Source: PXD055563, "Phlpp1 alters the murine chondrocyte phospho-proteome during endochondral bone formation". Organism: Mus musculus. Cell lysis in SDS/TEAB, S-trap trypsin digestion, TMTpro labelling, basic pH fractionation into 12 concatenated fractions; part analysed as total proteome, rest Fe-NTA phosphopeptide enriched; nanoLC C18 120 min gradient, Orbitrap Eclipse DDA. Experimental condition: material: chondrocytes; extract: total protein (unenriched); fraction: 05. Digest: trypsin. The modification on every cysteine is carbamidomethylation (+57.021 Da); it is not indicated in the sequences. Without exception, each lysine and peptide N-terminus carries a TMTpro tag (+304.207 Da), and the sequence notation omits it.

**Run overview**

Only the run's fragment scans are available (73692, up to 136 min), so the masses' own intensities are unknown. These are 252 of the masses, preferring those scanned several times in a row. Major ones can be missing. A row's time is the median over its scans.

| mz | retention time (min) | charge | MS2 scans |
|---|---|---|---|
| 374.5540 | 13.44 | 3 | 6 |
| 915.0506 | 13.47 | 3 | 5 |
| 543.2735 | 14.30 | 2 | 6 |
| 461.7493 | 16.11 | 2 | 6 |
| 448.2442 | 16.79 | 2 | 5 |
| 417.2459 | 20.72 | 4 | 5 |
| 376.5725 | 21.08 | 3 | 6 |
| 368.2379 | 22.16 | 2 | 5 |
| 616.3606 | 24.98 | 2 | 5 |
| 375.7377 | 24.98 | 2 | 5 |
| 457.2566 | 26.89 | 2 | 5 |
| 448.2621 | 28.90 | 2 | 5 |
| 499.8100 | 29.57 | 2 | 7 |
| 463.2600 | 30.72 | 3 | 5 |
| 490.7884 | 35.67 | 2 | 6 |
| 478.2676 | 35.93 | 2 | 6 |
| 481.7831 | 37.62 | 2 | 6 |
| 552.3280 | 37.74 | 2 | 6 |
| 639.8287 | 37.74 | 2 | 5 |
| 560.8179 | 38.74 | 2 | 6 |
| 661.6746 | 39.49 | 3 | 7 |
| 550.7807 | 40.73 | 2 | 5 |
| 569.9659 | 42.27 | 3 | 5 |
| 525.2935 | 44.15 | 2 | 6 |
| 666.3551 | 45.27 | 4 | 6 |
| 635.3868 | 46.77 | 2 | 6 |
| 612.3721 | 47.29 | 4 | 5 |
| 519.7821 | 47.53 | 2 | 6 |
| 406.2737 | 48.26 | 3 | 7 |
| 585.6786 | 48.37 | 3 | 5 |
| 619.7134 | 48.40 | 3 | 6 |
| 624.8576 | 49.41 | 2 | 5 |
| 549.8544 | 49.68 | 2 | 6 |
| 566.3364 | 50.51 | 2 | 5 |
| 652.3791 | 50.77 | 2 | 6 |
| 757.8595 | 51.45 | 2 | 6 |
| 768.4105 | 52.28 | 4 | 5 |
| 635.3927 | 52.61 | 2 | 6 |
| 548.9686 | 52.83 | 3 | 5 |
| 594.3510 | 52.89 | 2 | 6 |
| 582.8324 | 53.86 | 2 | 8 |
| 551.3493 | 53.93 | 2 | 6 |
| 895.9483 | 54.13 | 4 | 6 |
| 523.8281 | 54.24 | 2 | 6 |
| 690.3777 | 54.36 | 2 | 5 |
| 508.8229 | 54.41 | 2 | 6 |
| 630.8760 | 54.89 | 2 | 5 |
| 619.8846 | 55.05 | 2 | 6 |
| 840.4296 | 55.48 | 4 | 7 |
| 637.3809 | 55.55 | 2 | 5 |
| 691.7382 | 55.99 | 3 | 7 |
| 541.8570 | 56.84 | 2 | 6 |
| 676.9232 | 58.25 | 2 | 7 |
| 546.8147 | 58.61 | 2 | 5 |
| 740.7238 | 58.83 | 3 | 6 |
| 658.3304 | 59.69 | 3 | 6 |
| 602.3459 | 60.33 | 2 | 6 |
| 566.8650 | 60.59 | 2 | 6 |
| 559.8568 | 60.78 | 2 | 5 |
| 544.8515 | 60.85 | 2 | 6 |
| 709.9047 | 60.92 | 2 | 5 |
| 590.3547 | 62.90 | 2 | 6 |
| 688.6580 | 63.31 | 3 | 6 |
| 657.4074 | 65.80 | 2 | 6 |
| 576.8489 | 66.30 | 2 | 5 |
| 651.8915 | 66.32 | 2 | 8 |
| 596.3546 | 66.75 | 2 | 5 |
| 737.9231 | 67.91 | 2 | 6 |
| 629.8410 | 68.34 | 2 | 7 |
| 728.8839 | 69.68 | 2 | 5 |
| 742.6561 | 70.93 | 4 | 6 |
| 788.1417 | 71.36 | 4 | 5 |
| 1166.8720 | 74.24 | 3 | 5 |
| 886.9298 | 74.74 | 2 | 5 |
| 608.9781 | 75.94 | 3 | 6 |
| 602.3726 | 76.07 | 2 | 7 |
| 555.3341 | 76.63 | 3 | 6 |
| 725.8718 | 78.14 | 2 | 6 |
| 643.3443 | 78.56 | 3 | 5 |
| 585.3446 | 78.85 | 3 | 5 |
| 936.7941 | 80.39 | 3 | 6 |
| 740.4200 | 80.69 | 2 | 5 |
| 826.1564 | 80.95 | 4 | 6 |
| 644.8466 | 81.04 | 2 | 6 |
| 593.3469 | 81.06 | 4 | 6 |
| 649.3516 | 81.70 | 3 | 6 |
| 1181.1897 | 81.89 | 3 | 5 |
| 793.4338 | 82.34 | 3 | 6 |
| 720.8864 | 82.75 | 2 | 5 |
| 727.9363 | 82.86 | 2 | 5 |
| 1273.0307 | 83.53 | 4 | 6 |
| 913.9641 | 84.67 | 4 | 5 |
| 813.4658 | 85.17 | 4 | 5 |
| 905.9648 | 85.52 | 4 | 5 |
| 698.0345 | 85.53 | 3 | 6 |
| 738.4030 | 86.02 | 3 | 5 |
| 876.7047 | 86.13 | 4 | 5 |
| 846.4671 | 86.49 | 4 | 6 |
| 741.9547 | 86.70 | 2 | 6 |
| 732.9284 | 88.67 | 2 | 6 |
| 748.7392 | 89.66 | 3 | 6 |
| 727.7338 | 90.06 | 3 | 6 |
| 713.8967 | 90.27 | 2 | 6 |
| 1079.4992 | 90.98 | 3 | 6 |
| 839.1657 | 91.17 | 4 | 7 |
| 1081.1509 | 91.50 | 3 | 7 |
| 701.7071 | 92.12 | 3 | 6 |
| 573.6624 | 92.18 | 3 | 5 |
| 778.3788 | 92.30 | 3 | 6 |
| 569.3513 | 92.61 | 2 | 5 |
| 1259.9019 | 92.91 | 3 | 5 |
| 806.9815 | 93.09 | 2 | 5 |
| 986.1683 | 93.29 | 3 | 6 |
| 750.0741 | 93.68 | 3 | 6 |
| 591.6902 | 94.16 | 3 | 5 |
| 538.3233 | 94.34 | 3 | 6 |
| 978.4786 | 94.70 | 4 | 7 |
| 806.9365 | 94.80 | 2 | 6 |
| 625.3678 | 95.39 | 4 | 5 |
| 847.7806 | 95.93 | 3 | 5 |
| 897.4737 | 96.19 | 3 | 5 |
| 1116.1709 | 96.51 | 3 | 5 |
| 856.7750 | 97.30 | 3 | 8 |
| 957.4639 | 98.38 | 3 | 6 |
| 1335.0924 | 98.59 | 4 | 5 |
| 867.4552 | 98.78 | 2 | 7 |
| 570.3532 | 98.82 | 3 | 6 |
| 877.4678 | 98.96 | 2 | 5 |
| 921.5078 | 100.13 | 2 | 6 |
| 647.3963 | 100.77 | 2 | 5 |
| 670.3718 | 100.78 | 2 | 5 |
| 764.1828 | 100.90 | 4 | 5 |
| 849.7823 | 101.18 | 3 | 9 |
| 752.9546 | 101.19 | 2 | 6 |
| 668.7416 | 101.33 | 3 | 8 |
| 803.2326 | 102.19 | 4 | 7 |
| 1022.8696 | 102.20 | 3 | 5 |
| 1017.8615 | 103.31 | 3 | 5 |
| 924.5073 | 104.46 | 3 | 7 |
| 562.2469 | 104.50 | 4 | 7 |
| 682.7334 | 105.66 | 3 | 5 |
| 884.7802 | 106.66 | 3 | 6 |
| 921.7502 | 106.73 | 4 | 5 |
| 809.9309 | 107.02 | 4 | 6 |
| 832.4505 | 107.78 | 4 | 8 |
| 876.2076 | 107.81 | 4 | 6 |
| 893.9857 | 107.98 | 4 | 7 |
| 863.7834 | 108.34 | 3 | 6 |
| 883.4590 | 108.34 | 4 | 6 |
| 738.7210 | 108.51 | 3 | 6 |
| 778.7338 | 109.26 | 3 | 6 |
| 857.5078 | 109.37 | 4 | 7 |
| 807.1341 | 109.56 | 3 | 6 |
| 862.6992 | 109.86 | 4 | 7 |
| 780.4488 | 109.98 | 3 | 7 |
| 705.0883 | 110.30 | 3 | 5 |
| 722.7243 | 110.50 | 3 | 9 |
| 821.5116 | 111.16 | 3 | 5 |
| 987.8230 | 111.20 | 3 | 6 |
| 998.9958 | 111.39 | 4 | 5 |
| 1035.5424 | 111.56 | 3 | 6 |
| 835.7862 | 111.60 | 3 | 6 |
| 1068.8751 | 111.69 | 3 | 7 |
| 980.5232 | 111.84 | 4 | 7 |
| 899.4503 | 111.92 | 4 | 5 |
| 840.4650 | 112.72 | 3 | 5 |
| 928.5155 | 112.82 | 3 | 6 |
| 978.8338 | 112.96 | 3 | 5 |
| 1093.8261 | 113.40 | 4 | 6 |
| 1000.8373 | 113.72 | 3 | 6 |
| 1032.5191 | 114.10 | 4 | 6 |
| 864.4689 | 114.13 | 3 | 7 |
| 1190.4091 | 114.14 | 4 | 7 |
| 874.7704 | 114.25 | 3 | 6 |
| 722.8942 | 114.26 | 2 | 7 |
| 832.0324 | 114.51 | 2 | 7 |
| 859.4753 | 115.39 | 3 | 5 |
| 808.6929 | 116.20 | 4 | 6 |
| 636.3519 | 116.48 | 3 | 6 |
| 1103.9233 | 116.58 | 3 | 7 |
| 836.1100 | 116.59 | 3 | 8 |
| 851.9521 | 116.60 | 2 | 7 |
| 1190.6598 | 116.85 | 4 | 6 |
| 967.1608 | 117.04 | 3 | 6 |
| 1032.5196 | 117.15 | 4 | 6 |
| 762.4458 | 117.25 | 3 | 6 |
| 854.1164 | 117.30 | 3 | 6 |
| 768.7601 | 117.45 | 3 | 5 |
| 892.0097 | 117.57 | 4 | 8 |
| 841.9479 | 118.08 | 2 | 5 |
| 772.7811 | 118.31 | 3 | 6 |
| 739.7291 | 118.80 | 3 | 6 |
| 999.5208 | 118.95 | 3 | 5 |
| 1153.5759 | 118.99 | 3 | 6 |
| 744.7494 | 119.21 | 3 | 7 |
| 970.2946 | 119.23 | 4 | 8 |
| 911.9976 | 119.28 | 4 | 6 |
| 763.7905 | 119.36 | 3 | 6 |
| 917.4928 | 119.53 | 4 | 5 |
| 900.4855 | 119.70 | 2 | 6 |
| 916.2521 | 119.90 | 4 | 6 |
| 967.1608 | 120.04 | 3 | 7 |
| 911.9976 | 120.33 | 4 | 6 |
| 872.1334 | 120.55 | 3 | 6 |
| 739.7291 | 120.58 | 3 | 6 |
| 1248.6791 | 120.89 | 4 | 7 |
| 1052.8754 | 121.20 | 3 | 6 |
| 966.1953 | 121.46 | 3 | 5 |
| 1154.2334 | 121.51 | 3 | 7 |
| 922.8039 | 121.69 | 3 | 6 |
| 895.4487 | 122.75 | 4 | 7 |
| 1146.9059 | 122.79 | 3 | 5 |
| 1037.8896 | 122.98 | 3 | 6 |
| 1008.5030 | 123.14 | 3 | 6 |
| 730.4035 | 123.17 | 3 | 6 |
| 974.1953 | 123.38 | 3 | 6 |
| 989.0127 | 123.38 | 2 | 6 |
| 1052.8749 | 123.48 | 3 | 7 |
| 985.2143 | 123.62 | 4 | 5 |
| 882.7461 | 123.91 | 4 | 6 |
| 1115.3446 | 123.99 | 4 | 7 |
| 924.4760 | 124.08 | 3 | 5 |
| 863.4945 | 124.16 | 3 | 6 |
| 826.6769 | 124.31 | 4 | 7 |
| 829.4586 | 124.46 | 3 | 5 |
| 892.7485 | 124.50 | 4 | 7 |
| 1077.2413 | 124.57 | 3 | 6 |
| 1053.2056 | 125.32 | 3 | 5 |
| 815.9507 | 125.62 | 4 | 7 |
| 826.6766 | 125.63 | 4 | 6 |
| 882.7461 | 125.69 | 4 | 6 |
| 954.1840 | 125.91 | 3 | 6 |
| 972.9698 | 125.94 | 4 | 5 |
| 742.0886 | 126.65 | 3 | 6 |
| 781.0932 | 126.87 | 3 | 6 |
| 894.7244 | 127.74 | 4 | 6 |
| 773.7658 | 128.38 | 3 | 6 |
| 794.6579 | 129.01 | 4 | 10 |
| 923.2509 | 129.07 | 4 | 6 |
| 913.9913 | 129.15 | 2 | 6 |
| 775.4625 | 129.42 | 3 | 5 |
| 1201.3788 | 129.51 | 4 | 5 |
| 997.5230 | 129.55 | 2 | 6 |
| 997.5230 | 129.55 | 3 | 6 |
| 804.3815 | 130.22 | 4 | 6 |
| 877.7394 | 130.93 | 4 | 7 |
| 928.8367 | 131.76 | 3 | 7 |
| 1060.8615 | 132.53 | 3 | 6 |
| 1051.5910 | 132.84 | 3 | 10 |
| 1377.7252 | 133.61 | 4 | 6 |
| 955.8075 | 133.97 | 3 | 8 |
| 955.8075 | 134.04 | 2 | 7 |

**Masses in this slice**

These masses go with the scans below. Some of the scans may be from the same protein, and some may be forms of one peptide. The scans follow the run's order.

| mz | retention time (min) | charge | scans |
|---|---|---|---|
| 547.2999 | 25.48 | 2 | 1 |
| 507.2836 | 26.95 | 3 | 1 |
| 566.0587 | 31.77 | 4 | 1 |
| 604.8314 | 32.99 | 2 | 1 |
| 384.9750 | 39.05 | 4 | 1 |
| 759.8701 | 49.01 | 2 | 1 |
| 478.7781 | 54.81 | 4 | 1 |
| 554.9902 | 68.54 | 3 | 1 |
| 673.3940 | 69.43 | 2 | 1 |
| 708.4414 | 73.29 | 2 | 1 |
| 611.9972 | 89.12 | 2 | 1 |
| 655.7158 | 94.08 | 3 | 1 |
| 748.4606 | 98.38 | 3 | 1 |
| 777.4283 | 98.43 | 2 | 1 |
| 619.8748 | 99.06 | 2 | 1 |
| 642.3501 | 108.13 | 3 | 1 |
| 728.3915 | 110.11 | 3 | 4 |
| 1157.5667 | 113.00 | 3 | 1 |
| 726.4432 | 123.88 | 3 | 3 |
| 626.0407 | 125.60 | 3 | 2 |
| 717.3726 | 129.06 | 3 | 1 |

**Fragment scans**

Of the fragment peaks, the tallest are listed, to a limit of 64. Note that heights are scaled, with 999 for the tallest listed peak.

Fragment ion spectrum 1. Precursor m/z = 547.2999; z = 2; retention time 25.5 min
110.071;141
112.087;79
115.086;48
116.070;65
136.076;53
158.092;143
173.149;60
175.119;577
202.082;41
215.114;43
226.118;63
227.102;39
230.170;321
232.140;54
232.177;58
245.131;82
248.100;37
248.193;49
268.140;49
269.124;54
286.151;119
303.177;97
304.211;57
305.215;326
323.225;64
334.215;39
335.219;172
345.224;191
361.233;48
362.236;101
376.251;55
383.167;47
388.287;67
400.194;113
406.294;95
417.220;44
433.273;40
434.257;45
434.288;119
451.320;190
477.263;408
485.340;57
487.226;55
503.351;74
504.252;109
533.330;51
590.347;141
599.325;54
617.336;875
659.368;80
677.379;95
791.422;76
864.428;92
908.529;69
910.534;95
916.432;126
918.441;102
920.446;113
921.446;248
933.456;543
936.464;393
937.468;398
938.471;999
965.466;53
Ranking:
1. GDISNQR | 99%
Peak annotations:
175.12: y1
303.18: y2
417.22: y3
504.25: y4
617.34: y5
362.24: b1
477.26: b2
590.35: b3
677.38: b4
791.42: b5
158.09: y1-NH3
286.15: y2-NH3
400.19: y3-NH3
487.23: y4-NH3
599.33: y5-H2O
659.37: b4-H2O
112.09: R-NH3 immonium
305.22: tag ion

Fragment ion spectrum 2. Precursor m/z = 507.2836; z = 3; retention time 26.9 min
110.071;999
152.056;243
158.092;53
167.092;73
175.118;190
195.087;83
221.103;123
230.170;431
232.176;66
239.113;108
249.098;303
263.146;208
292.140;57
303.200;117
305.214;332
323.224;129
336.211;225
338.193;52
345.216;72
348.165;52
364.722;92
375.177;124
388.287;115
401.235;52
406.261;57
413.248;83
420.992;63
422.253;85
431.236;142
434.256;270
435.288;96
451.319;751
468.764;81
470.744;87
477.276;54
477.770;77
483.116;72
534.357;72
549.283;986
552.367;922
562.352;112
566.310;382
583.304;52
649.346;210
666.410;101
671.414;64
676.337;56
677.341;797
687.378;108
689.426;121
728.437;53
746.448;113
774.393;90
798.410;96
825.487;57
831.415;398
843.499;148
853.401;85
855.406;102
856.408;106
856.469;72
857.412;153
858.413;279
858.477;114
Ranking:
1. EDQPGHTK | 99%
Peak annotations:
451.32: y1
552.37: y2
689.43: y3
345.22: y3++
746.45: y4
843.50: y5
422.25: y5++
434.26: b1
549.28: b2
677.34: b3
774.39: b4
831.42: b5
534.36: y2-H2O
671.41: y3-H2O
336.21: y3-H2O++
728.44: y4-H2O
364.72: y4-H2O++
825.49: y5-H2O
413.25: y5-H2O++
477.28: y6-H2O++
477.77: y6-NH3++
406.26: a1
649.35: a3
167.09: internal GH-CO
195.09: internal GH
221.10: internal HT-H2O
239.11: internal HT
292.14: internal PGH
110.07: H immonium
305.21: tag ion

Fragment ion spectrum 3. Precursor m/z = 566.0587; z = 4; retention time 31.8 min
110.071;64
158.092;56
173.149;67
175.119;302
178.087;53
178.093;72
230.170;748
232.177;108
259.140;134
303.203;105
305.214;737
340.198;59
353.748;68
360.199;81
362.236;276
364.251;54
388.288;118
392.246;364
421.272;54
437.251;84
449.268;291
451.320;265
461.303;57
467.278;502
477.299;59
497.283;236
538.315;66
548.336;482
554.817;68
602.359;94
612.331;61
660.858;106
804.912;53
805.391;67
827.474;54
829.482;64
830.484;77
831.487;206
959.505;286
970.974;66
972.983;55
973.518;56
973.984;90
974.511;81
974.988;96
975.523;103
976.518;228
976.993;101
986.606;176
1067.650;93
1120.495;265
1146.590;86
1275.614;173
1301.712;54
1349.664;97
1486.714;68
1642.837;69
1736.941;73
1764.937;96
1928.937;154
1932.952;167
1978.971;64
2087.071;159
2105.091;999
Ranking:
1. GTRPEDEADGKPPQR | 85%
Peak annotations:
175.12: y1
497.28: y4
986.61: y6
1301.71: y9
1642.84: y12
362.24: b1
1275.61: b9
1764.94: b11
158.09: y1-NH3
602.36: b3-NH3
827.47: b5-H2O
1736.94: a11
305.21: tag ion

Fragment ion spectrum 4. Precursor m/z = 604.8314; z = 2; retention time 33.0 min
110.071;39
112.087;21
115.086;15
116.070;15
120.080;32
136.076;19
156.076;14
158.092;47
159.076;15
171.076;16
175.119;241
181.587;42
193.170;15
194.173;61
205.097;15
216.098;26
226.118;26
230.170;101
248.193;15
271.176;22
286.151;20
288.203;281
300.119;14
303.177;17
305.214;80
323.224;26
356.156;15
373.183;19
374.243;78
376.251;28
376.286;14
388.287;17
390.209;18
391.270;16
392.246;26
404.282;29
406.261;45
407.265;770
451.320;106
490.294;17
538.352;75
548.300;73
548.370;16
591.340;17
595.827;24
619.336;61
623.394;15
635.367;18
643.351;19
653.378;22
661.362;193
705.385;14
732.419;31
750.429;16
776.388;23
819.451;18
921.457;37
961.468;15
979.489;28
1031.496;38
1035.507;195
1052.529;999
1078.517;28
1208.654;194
Ranking:
1. QDALSSQR | 99%
Peak annotations:
175.12: y1
303.18: y2
390.21: y3
661.36: y6
776.39: y7
548.30: b2
619.34: b3
732.42: b4
819.45: b5
158.09: y1-NH3
286.15: y2-NH3
373.18: y3-NH3
643.35: y6-H2O
591.34: a3
595.83: precursor-H2O++
1208.65: precursor
112.09: R-NH3 immonium
305.21: tag ion

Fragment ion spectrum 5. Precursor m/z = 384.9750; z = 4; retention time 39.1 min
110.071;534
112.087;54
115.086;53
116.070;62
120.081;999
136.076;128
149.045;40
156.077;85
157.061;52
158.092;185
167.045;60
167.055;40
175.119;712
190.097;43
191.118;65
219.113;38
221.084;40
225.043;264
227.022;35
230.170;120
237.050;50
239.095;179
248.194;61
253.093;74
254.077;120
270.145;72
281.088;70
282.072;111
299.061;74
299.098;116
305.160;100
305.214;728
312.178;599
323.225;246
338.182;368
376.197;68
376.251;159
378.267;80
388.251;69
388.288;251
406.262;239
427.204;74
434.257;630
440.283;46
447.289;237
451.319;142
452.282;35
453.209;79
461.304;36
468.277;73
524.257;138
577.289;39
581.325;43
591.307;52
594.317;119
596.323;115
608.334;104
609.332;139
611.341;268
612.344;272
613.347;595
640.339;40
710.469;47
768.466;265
Ranking:
1. EFKPDHR | 99%
Peak annotations:
175.12: y1
312.18: y2
427.20: y3
524.26: y4
434.26: b1
581.33: b2
158.09: y1-NH3
406.26: a1
253.09: internal DH
110.07: H immonium
112.09: R-NH3 immonium
120.08: F immonium
305.21: tag ion

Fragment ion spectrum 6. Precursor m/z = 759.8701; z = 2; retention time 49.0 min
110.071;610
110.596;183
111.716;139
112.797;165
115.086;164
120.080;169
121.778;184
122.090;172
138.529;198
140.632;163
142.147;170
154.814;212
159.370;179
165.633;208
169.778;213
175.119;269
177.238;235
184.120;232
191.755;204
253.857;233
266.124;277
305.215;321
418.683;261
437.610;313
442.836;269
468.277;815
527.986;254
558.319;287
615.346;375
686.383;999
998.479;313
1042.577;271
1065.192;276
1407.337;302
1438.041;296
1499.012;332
Ranking: not identified

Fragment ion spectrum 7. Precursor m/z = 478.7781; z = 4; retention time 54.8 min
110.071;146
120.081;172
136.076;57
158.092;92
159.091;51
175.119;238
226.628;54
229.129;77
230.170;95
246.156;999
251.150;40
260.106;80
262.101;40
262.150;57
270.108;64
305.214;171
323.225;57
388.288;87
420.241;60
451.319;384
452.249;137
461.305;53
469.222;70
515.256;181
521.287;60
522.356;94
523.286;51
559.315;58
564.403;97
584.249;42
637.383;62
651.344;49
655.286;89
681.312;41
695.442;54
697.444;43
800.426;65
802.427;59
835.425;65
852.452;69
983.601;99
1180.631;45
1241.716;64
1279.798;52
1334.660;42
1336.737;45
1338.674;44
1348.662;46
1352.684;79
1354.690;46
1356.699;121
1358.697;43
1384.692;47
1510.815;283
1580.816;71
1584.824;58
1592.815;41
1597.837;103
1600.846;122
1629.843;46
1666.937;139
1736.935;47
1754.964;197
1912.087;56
Ranking:
1. DRFEIKPGDAR | 99%
Peak annotations:
175.12: y1
246.16: y2
515.26: y5
420.24: b1
852.45: b4
1666.94: b9
158.09: y1-NH3
229.13: y2-NH3
559.32: b2-NH3
835.43: b4-NH3
1912.09: precursor
270.11: internal PGD
120.08: F immonium
305.21: tag ion

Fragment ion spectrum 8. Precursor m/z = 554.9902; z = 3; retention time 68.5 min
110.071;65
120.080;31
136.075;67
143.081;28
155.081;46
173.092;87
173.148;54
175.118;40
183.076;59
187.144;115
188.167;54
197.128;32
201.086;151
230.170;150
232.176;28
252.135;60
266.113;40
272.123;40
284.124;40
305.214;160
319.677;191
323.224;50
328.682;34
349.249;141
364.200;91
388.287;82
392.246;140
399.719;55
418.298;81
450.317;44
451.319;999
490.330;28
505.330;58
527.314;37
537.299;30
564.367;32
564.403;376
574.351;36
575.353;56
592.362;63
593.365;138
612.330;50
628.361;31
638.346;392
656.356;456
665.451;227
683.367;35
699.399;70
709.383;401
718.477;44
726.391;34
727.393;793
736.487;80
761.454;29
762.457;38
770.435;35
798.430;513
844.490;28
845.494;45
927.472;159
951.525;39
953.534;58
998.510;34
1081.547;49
Ranking:
1. SYTAAEATLK | 99%
Peak annotations:
451.32: y1
564.40: y2
665.45: y3
736.49: y4
392.25: b1
656.36: b3
727.39: b4
798.43: b5
927.47: b6
998.51: b7
718.48: y4-H2O
537.30: b2-H2O
638.35: b3-H2O
709.38: b4-H2O
1081.55: b8-H2O
527.31: a2
628.36: a3
699.40: a4
770.44: a5
143.08: internal AA
155.08: internal TA-H2O
173.09: internal TA
183.08: internal AE-H2O
201.09: internal AE
272.12: internal AAE
136.08: Y immonium
305.21: tag ion

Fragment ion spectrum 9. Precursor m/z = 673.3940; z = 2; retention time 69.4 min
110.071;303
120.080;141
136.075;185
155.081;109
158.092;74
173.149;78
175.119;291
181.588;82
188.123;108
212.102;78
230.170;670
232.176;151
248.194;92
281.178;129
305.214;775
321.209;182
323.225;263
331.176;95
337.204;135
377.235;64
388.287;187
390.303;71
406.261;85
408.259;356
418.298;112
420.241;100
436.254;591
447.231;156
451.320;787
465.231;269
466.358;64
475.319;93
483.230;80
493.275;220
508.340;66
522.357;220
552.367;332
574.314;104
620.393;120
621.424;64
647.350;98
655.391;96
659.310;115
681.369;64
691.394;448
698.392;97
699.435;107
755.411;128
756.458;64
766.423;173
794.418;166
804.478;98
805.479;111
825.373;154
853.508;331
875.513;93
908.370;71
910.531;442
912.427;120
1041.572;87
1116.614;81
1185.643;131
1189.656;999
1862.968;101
Ranking:
1. MGPGFTK | 99%
Peak annotations:
451.32: y1
552.37: y2
699.44: y3
756.46: y4
853.51: y5
910.53: y6
436.25: b1
493.28: b2
647.35: b4
794.42: b5
408.26: a1
766.42: a5
212.10: internal GPG
120.08: F immonium
305.21: tag ion
Likely interfering peptide: SEIGIAM[Oxidation]GSGTAVAK, charge 3, m/z 672.71; its peaks: y2 522.36, y3 621.42, b4 691.39, b5 804.48, b6 875.51

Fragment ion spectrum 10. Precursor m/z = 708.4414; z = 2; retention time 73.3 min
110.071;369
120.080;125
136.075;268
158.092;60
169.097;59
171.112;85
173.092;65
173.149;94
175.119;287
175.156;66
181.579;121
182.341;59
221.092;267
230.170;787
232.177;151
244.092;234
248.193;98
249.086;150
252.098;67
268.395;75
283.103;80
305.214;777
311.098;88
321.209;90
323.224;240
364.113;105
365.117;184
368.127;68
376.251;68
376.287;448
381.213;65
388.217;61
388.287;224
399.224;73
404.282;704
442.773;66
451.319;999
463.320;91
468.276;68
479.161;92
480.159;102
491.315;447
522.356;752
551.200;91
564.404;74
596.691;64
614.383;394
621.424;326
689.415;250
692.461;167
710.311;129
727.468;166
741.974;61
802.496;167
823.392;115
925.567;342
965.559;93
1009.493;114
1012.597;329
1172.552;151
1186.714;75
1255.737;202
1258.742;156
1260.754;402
Ranking:
1. VSPTLYK | 99%
Peak annotations:
451.32: y1
614.38: y2
727.47: y3
925.57: y5
1012.60: y6
404.28: b1
491.32: b2
689.42: b4
802.50: b5
965.56: b6
376.29: a1
463.32: a2
399.22: internal SPTL
136.08: Y immonium
305.21: tag ion

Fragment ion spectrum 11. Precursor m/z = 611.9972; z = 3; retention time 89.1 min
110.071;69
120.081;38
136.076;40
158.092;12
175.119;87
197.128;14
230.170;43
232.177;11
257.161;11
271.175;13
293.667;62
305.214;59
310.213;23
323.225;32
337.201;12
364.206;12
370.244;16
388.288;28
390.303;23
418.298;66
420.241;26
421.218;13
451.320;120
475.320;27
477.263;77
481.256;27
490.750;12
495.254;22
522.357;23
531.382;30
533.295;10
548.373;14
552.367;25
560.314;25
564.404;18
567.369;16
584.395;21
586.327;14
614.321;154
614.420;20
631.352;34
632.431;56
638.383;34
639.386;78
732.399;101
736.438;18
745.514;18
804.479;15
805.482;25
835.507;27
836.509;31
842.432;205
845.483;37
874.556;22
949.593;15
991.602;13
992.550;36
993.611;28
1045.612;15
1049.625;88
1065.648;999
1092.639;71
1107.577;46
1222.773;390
Ranking:
1. N[Deamidated]GHIDFITAASNLR | 99%
Peak annotations:
175.12: y1
560.31: y5
631.35: y6
732.40: y7
845.48: y8
992.55: y9
1107.58: y10
420.24: b1
477.26: b2
614.32: b3
364.21: b4++
842.43: b5
495.25: b6++
158.09: y1-NH3
271.18: y2-NH3
586.33: a3
110.07: H immonium
120.08: F immonium
305.21: tag ion

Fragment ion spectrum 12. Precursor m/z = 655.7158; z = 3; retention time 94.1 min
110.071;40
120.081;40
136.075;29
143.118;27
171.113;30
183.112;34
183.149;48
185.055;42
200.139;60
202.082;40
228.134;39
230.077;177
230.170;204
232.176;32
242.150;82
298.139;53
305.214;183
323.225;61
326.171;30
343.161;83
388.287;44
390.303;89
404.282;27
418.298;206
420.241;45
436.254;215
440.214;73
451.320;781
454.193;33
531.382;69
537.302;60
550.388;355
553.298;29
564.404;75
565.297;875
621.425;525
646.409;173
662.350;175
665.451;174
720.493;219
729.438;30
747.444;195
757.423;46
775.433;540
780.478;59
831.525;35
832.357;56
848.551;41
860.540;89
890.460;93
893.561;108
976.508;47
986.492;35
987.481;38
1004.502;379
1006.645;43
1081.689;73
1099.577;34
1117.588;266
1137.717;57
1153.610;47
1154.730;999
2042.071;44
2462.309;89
Ranking:
1. MEPLN[Deamidated]NLQVAVK | 95%
2. MEPLNN[Deamidated]LQVAVK | 5%
Too few site-determining ions to place the modification firmly.
Peak annotations (top candidate):
451.32: y1
550.39: y2
621.43: y3
720.49: y4
848.55: y5
436.25: b1
565.30: b2
662.35: b3
775.43: b4
890.46: b5
1004.50: b6
1117.59: b7
831.53: y5-NH3
757.42: b4-H2O
986.49: b6-H2O
987.48: b6-NH3
1099.58: b7-H2O
537.30: a2
747.44: a4
976.51: a6
143.12: internal VA-CO
171.11: internal VA
200.14: internal NL-CO
202.08: internal N[Deamidated]N-CO
228.13: internal NL
230.08: internal N[Deamidated]N
242.15: internal LQ
326.17: internal PLN[Deamidated]
343.16: internal LN[Deamidated]N
440.21: internal PLN[Deamidated]N
553.30: internal PLN[Deamidated]NL
305.21: tag ion

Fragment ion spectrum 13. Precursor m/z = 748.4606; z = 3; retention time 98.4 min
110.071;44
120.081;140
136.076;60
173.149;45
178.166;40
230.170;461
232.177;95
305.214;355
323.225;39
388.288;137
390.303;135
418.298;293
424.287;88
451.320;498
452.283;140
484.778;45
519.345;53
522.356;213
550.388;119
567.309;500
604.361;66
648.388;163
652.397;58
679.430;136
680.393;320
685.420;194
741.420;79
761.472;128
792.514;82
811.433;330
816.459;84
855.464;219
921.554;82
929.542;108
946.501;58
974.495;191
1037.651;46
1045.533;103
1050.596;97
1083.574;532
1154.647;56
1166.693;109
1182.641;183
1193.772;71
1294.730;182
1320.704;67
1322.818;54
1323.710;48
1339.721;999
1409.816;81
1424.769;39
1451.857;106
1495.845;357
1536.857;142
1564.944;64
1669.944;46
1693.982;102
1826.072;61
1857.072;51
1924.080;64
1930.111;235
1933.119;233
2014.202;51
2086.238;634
Ranking:
1. ITELKEEIEVK | 99%
Peak annotations:
451.32: y1
550.39: y2
679.43: y3
792.51: y4
921.55: y5
1050.60: y6
1826.07: y10
418.30: b1
519.35: b2
648.39: b3
761.47: b4
1193.77: b5
1322.82: b6
1451.86: b7
1564.94: b8
1693.98: b9
390.30: a1
305.21: tag ion

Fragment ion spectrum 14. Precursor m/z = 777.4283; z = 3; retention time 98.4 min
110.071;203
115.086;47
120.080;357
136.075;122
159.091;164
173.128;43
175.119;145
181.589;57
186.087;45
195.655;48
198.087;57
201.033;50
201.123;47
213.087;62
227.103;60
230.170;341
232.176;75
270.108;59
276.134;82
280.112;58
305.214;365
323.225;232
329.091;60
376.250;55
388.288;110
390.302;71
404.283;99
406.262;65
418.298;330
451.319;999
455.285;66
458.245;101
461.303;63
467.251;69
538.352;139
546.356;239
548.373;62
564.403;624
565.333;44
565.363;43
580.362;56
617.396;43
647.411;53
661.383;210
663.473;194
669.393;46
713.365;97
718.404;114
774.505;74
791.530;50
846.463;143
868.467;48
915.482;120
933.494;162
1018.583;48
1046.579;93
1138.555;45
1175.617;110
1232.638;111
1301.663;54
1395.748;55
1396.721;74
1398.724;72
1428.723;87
Ranking:
1. IQN[Deamidated]GQSLEGCFQVIK | 99%
Peak annotations:
451.32: y1
564.40: y2
663.47: y3
791.53: y4
418.30: b1
546.36: b2
661.38: b3
718.40: b4
846.46: b5
933.49: b6
1046.58: b7
1175.62: b8
1232.64: b9
774.51: y4-NH3
915.48: b6-H2O
390.30: a1
1018.58: a7
173.13: internal SL-CO
186.09: internal GQ
201.12: internal SL
276.13: internal FQ
120.08: F immonium
305.21: tag ion

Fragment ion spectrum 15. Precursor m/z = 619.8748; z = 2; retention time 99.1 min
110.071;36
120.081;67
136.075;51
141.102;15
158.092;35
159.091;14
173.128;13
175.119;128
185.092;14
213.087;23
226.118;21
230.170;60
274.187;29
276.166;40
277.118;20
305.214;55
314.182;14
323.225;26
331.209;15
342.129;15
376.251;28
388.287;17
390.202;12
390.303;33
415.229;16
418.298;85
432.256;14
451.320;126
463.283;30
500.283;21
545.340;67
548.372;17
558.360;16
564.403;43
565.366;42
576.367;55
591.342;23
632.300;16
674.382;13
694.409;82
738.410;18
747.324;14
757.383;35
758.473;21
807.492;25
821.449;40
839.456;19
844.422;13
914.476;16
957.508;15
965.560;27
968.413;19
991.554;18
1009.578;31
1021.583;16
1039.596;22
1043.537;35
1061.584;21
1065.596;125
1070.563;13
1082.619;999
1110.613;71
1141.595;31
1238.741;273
Ranking:
1. LFELTGVR | 99%
Peak annotations:
175.12: y1
274.19: y2
331.21: y3
432.26: y4
545.34: y5
674.38: y6
821.45: y7
418.30: b1
565.37: b2
694.41: b3
807.49: b4
965.56: b6
158.09: y1-NH3
314.18: y3-NH3
415.23: y4-NH3
390.30: a1
1238.74: precursor
390.20: internal FEL
120.08: F immonium
305.21: tag ion

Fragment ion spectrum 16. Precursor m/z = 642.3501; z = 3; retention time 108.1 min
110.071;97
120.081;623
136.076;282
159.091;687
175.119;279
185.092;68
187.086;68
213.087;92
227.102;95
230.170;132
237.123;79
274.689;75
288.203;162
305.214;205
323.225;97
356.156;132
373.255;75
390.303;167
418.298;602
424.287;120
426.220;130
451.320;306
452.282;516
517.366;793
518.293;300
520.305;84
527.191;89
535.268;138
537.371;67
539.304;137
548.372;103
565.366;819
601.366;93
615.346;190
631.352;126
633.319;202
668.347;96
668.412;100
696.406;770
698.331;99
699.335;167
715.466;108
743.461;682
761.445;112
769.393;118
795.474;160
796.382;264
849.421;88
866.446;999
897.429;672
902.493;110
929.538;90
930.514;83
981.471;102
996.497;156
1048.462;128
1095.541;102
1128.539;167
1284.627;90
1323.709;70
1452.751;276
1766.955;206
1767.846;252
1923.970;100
Ranking:
1. IVPEWVTYDTEIR | 99%
Peak annotations:
175.12: y1
288.20: y2
518.29: y4
633.32: y5
796.38: y6
897.43: y7
996.50: y8
418.30: b1
517.37: b2
743.46: b4
929.54: b5
390.30: a1
715.47: a4
136.08: Y immonium
159.09: W immonium
305.21: tag ion

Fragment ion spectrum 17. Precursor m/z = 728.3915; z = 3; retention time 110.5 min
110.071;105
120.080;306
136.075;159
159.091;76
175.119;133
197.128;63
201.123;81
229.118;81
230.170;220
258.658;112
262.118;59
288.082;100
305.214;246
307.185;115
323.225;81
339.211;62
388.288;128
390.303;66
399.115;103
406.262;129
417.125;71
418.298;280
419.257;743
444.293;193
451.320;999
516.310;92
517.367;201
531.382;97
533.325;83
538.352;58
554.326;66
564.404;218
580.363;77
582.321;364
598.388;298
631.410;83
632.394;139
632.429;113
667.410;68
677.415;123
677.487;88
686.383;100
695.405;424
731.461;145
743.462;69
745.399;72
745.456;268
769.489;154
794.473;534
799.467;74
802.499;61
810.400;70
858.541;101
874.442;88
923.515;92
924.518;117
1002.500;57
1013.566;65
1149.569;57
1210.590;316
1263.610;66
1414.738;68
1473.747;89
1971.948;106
Ranking:
1. NPPPPINFQEWDGLVR | 99%
Peak annotations:
175.12: y1
444.29: y4
745.40: y6
874.44: y7
1002.50: y8
1149.57: y9
1263.61: y10
1473.75: y12
419.26: b1
516.31: b2
120.08: F immonium
159.09: W immonium
305.21: tag ion
Likely interfering peptide: NYIVEDGDIIFFK, charge 3, m/z 727.74; its peaks: y1 451.32, b2 582.32, y2 598.39, b3 695.41, y3 745.46, b4 794.47, y4 858.54, b5 923.52, b8 1210.59

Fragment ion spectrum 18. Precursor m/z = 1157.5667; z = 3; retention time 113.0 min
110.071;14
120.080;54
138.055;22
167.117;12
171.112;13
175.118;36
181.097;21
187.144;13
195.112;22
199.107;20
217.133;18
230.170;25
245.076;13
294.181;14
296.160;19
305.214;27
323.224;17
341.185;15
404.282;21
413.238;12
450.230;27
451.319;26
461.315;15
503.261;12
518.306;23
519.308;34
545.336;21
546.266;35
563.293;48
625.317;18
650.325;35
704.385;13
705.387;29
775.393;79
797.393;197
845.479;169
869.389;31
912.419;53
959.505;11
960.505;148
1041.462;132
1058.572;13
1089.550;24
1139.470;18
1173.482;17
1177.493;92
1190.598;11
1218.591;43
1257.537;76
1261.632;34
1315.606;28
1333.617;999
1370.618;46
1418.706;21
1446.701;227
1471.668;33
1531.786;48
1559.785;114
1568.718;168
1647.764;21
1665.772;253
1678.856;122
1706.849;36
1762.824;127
Ranking:
1. RTPADDEEDILFPPPTLTDEDFSPFGSR with an M+2 precursor | 99%
Peak annotations:
175.12: y1
563.29: y5
650.33: y6
797.39: y7
912.42: y8
1041.46: y9
1257.54: y11
1370.62: y12
1471.67: y13
1568.72: y14
1665.77: y15
1762.82: y16
461.32: b1
845.48: b5
960.51: b6
1089.55: b7
1218.59: b8
1333.62: b9
1446.70: b10
1559.79: b11
1706.85: b12
546.27: y5-NH3
1139.47: y10-NH3
545.34: b2-NH3
1315.61: b9-H2O
1190.60: a8
1418.71: a10
1531.79: a11
1678.86: a12
167.12: internal PP-CO
171.11: internal TP-CO
181.10: internal TP-H2O
195.11: internal PP
199.11: internal TP
245.08: internal DE
296.16: internal PPT
413.24: internal PTLT
625.32: internal PPTLTD
120.08: F immonium
305.21: tag ion

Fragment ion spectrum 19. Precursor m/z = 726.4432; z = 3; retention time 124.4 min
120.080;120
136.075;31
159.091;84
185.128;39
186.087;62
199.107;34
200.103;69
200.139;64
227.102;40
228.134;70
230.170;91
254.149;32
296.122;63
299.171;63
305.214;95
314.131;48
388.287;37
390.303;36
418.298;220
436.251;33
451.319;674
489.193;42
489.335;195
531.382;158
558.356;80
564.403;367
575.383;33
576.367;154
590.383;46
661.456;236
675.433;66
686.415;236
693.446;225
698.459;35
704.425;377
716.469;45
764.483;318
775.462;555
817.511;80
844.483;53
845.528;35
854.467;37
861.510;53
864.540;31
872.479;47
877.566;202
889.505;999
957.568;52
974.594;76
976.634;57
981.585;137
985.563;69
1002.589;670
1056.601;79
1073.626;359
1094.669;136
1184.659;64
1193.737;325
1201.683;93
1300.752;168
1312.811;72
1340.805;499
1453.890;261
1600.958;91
Ranking:
1. LASQANIAQVLAELK | 99%
Peak annotations:
451.32: y1
564.40: y2
693.45: y3
764.48: y4
877.57: y5
976.63: y6
418.30: b1
489.34: b2
576.37: b3
704.43: b4
775.46: b5
889.51: b6
1002.59: b7
1073.63: b8
1201.68: b9
1300.75: b10
675.43: y3-H2O
558.36: b3-H2O
686.42: b4-H2O
872.48: b6-NH3
985.56: b7-NH3
1056.60: b8-NH3
1184.66: b9-NH3
390.30: a1
861.51: a6
974.59: a7
185.13: internal IA
186.09: internal AN
200.10: internal QA
200.14: internal NI-CO
228.13: internal NI
299.17: internal ANI
305.21: tag ion

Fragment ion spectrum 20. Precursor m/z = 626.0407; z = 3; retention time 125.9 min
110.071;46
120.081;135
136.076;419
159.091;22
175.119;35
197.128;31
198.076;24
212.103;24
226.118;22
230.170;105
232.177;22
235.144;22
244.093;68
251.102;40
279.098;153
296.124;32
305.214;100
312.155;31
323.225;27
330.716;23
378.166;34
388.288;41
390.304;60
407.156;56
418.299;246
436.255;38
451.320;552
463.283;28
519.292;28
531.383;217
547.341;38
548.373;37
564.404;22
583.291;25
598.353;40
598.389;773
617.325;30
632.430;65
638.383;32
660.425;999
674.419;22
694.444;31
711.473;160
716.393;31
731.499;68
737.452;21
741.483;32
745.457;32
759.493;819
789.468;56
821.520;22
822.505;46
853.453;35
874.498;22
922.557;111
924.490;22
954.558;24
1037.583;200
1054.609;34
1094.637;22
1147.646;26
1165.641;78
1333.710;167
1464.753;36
Ranking:
1. LLEVYDQLFK | 99%
Peak annotations:
451.32: y1
598.39: y2
711.47: y3
954.56: y5
418.30: b1
531.38: b2
660.43: b3
759.49: b4
922.56: b5
1037.58: b6
1165.64: b7
694.44: y3-NH3
821.52: y4-H2O
822.51: y4-NH3
741.48: b4-H2O
390.30: a1
632.43: a3
731.50: a4
244.09: internal DQ
251.10: internal YD-CO
279.10: internal YD
378.17: internal VYD
407.16: internal YDQ
120.08: F immonium
136.08: Y immonium
305.21: tag ion

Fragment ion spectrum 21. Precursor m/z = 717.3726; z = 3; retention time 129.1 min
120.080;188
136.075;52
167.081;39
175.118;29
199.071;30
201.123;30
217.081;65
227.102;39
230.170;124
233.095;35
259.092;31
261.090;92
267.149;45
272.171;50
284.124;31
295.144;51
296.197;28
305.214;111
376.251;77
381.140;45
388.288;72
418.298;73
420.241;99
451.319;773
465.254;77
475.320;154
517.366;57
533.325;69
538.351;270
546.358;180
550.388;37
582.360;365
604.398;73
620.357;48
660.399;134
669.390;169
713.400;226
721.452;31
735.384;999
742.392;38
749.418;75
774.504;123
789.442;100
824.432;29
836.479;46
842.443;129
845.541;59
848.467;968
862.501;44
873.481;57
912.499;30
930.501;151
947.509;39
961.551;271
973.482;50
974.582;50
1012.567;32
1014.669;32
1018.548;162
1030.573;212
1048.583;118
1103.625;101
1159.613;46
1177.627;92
Ranking:
1. DLSDLISEMEMMK | 99%
Peak annotations:
451.32: y1
582.36: y2
713.40: y3
842.44: y4
973.48: y5
420.24: b1
533.33: b2
620.36: b3
735.38: b4
848.47: b5
961.55: b6
1048.58: b7
1177.63: b8
824.43: y4-H2O
1030.57: b7-H2O
1159.61: b8-H2O
199.07: internal SE-H2O
201.12: internal LS
217.08: internal SE
233.10: internal EM-CO
261.09: internal EM
305.21: tag ion

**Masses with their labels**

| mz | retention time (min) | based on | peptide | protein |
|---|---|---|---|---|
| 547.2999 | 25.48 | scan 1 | GDISNQR | Washc2 |
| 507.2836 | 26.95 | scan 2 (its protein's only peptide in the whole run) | EDQPGHTK | Znf592 (rests on one peptide) |
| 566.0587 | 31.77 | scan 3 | GTRPEDEADGKPPQR | Slc6a6 |
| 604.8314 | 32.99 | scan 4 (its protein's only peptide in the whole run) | QDALSSQR | Rbm7 (rests on one peptide) |
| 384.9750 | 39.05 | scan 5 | EFKPDHR | Fgfr1 |
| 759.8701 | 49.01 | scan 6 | not assigned | - |
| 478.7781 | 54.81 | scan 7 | DRFEIKPGDAR | Uggt2 |
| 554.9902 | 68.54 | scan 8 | SYTAAEATLK | Uba6 |
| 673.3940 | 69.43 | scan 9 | MGPGFTK | Ptgs1 |
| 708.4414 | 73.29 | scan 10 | VSPTLYK | Cul4a |
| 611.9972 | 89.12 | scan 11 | N[Deamidated]GHIDFITAASNLR | Uba6 |
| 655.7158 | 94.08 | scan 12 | MEPLN[Deamidated]NLQVAVK (site uncertain) | Ap2b1 (or a close relative) |
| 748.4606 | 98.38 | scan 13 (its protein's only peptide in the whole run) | ITELKEEIEVK | Pfdn4 (rests on one peptide) |
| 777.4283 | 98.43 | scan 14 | IQN[Deamidated]GQSLEGCFQVIK | Uba6 |
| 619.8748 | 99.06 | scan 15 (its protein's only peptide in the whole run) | LFELTGVR | Lman2l (rests on one peptide) |
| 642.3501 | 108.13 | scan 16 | IVPEWVTYDTEIR | Uggt2 |
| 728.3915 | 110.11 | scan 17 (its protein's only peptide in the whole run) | NPPPPINFQEWDGLVR | Dimt1 (rests on one peptide) |
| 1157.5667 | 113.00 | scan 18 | RTPADDEEDILFPPPTLTDEDFSPFGSR with an M+2 precursor | Washc2 |
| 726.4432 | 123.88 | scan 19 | LASQANIAQVLAELK | Ap2b1 (or a close relative) |
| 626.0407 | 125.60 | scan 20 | LLEVYDQLFK | Nup155 |
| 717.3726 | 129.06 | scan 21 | DLSDLISEMEMMK | Fgfr1 |

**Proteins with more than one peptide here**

- Scans 1 and 18: 2 peptides of WASH complex subunit 2 (Washc2, Q6PGL7). These scans cover residues 295-301 and 321-348 of its 1334 residues.
- Scans 5 and 21: 2 peptides of Fibroblast growth factor receptor 1 (Fgfr1, P16092). These scans cover residues 196-202 and 524-536 of its 822 residues.
- Scans 7 and 16: 2 peptides of UDP-glucose:glycoprotein glucosyltransferase 1 (Uggt2, E9Q4X2). These scans cover residues 359-369 and 1472-1484 of its 1504 residues.
- Scans 8, 11 and 14: 3 peptides of Ubiquitin-like modifier-activating enzyme 6 (Uba6, Q8C7R4). These scans cover residues 522-531, 673-687 and 856-869 of its 1053 residues.
- Scans 12 and 19: 2 peptides of AP-2 complex subunit beta (Ap2b1, Q9DBG3). These scans cover residues 345-359 and 797-808 of its 937 residues. Each could also come from a close relative.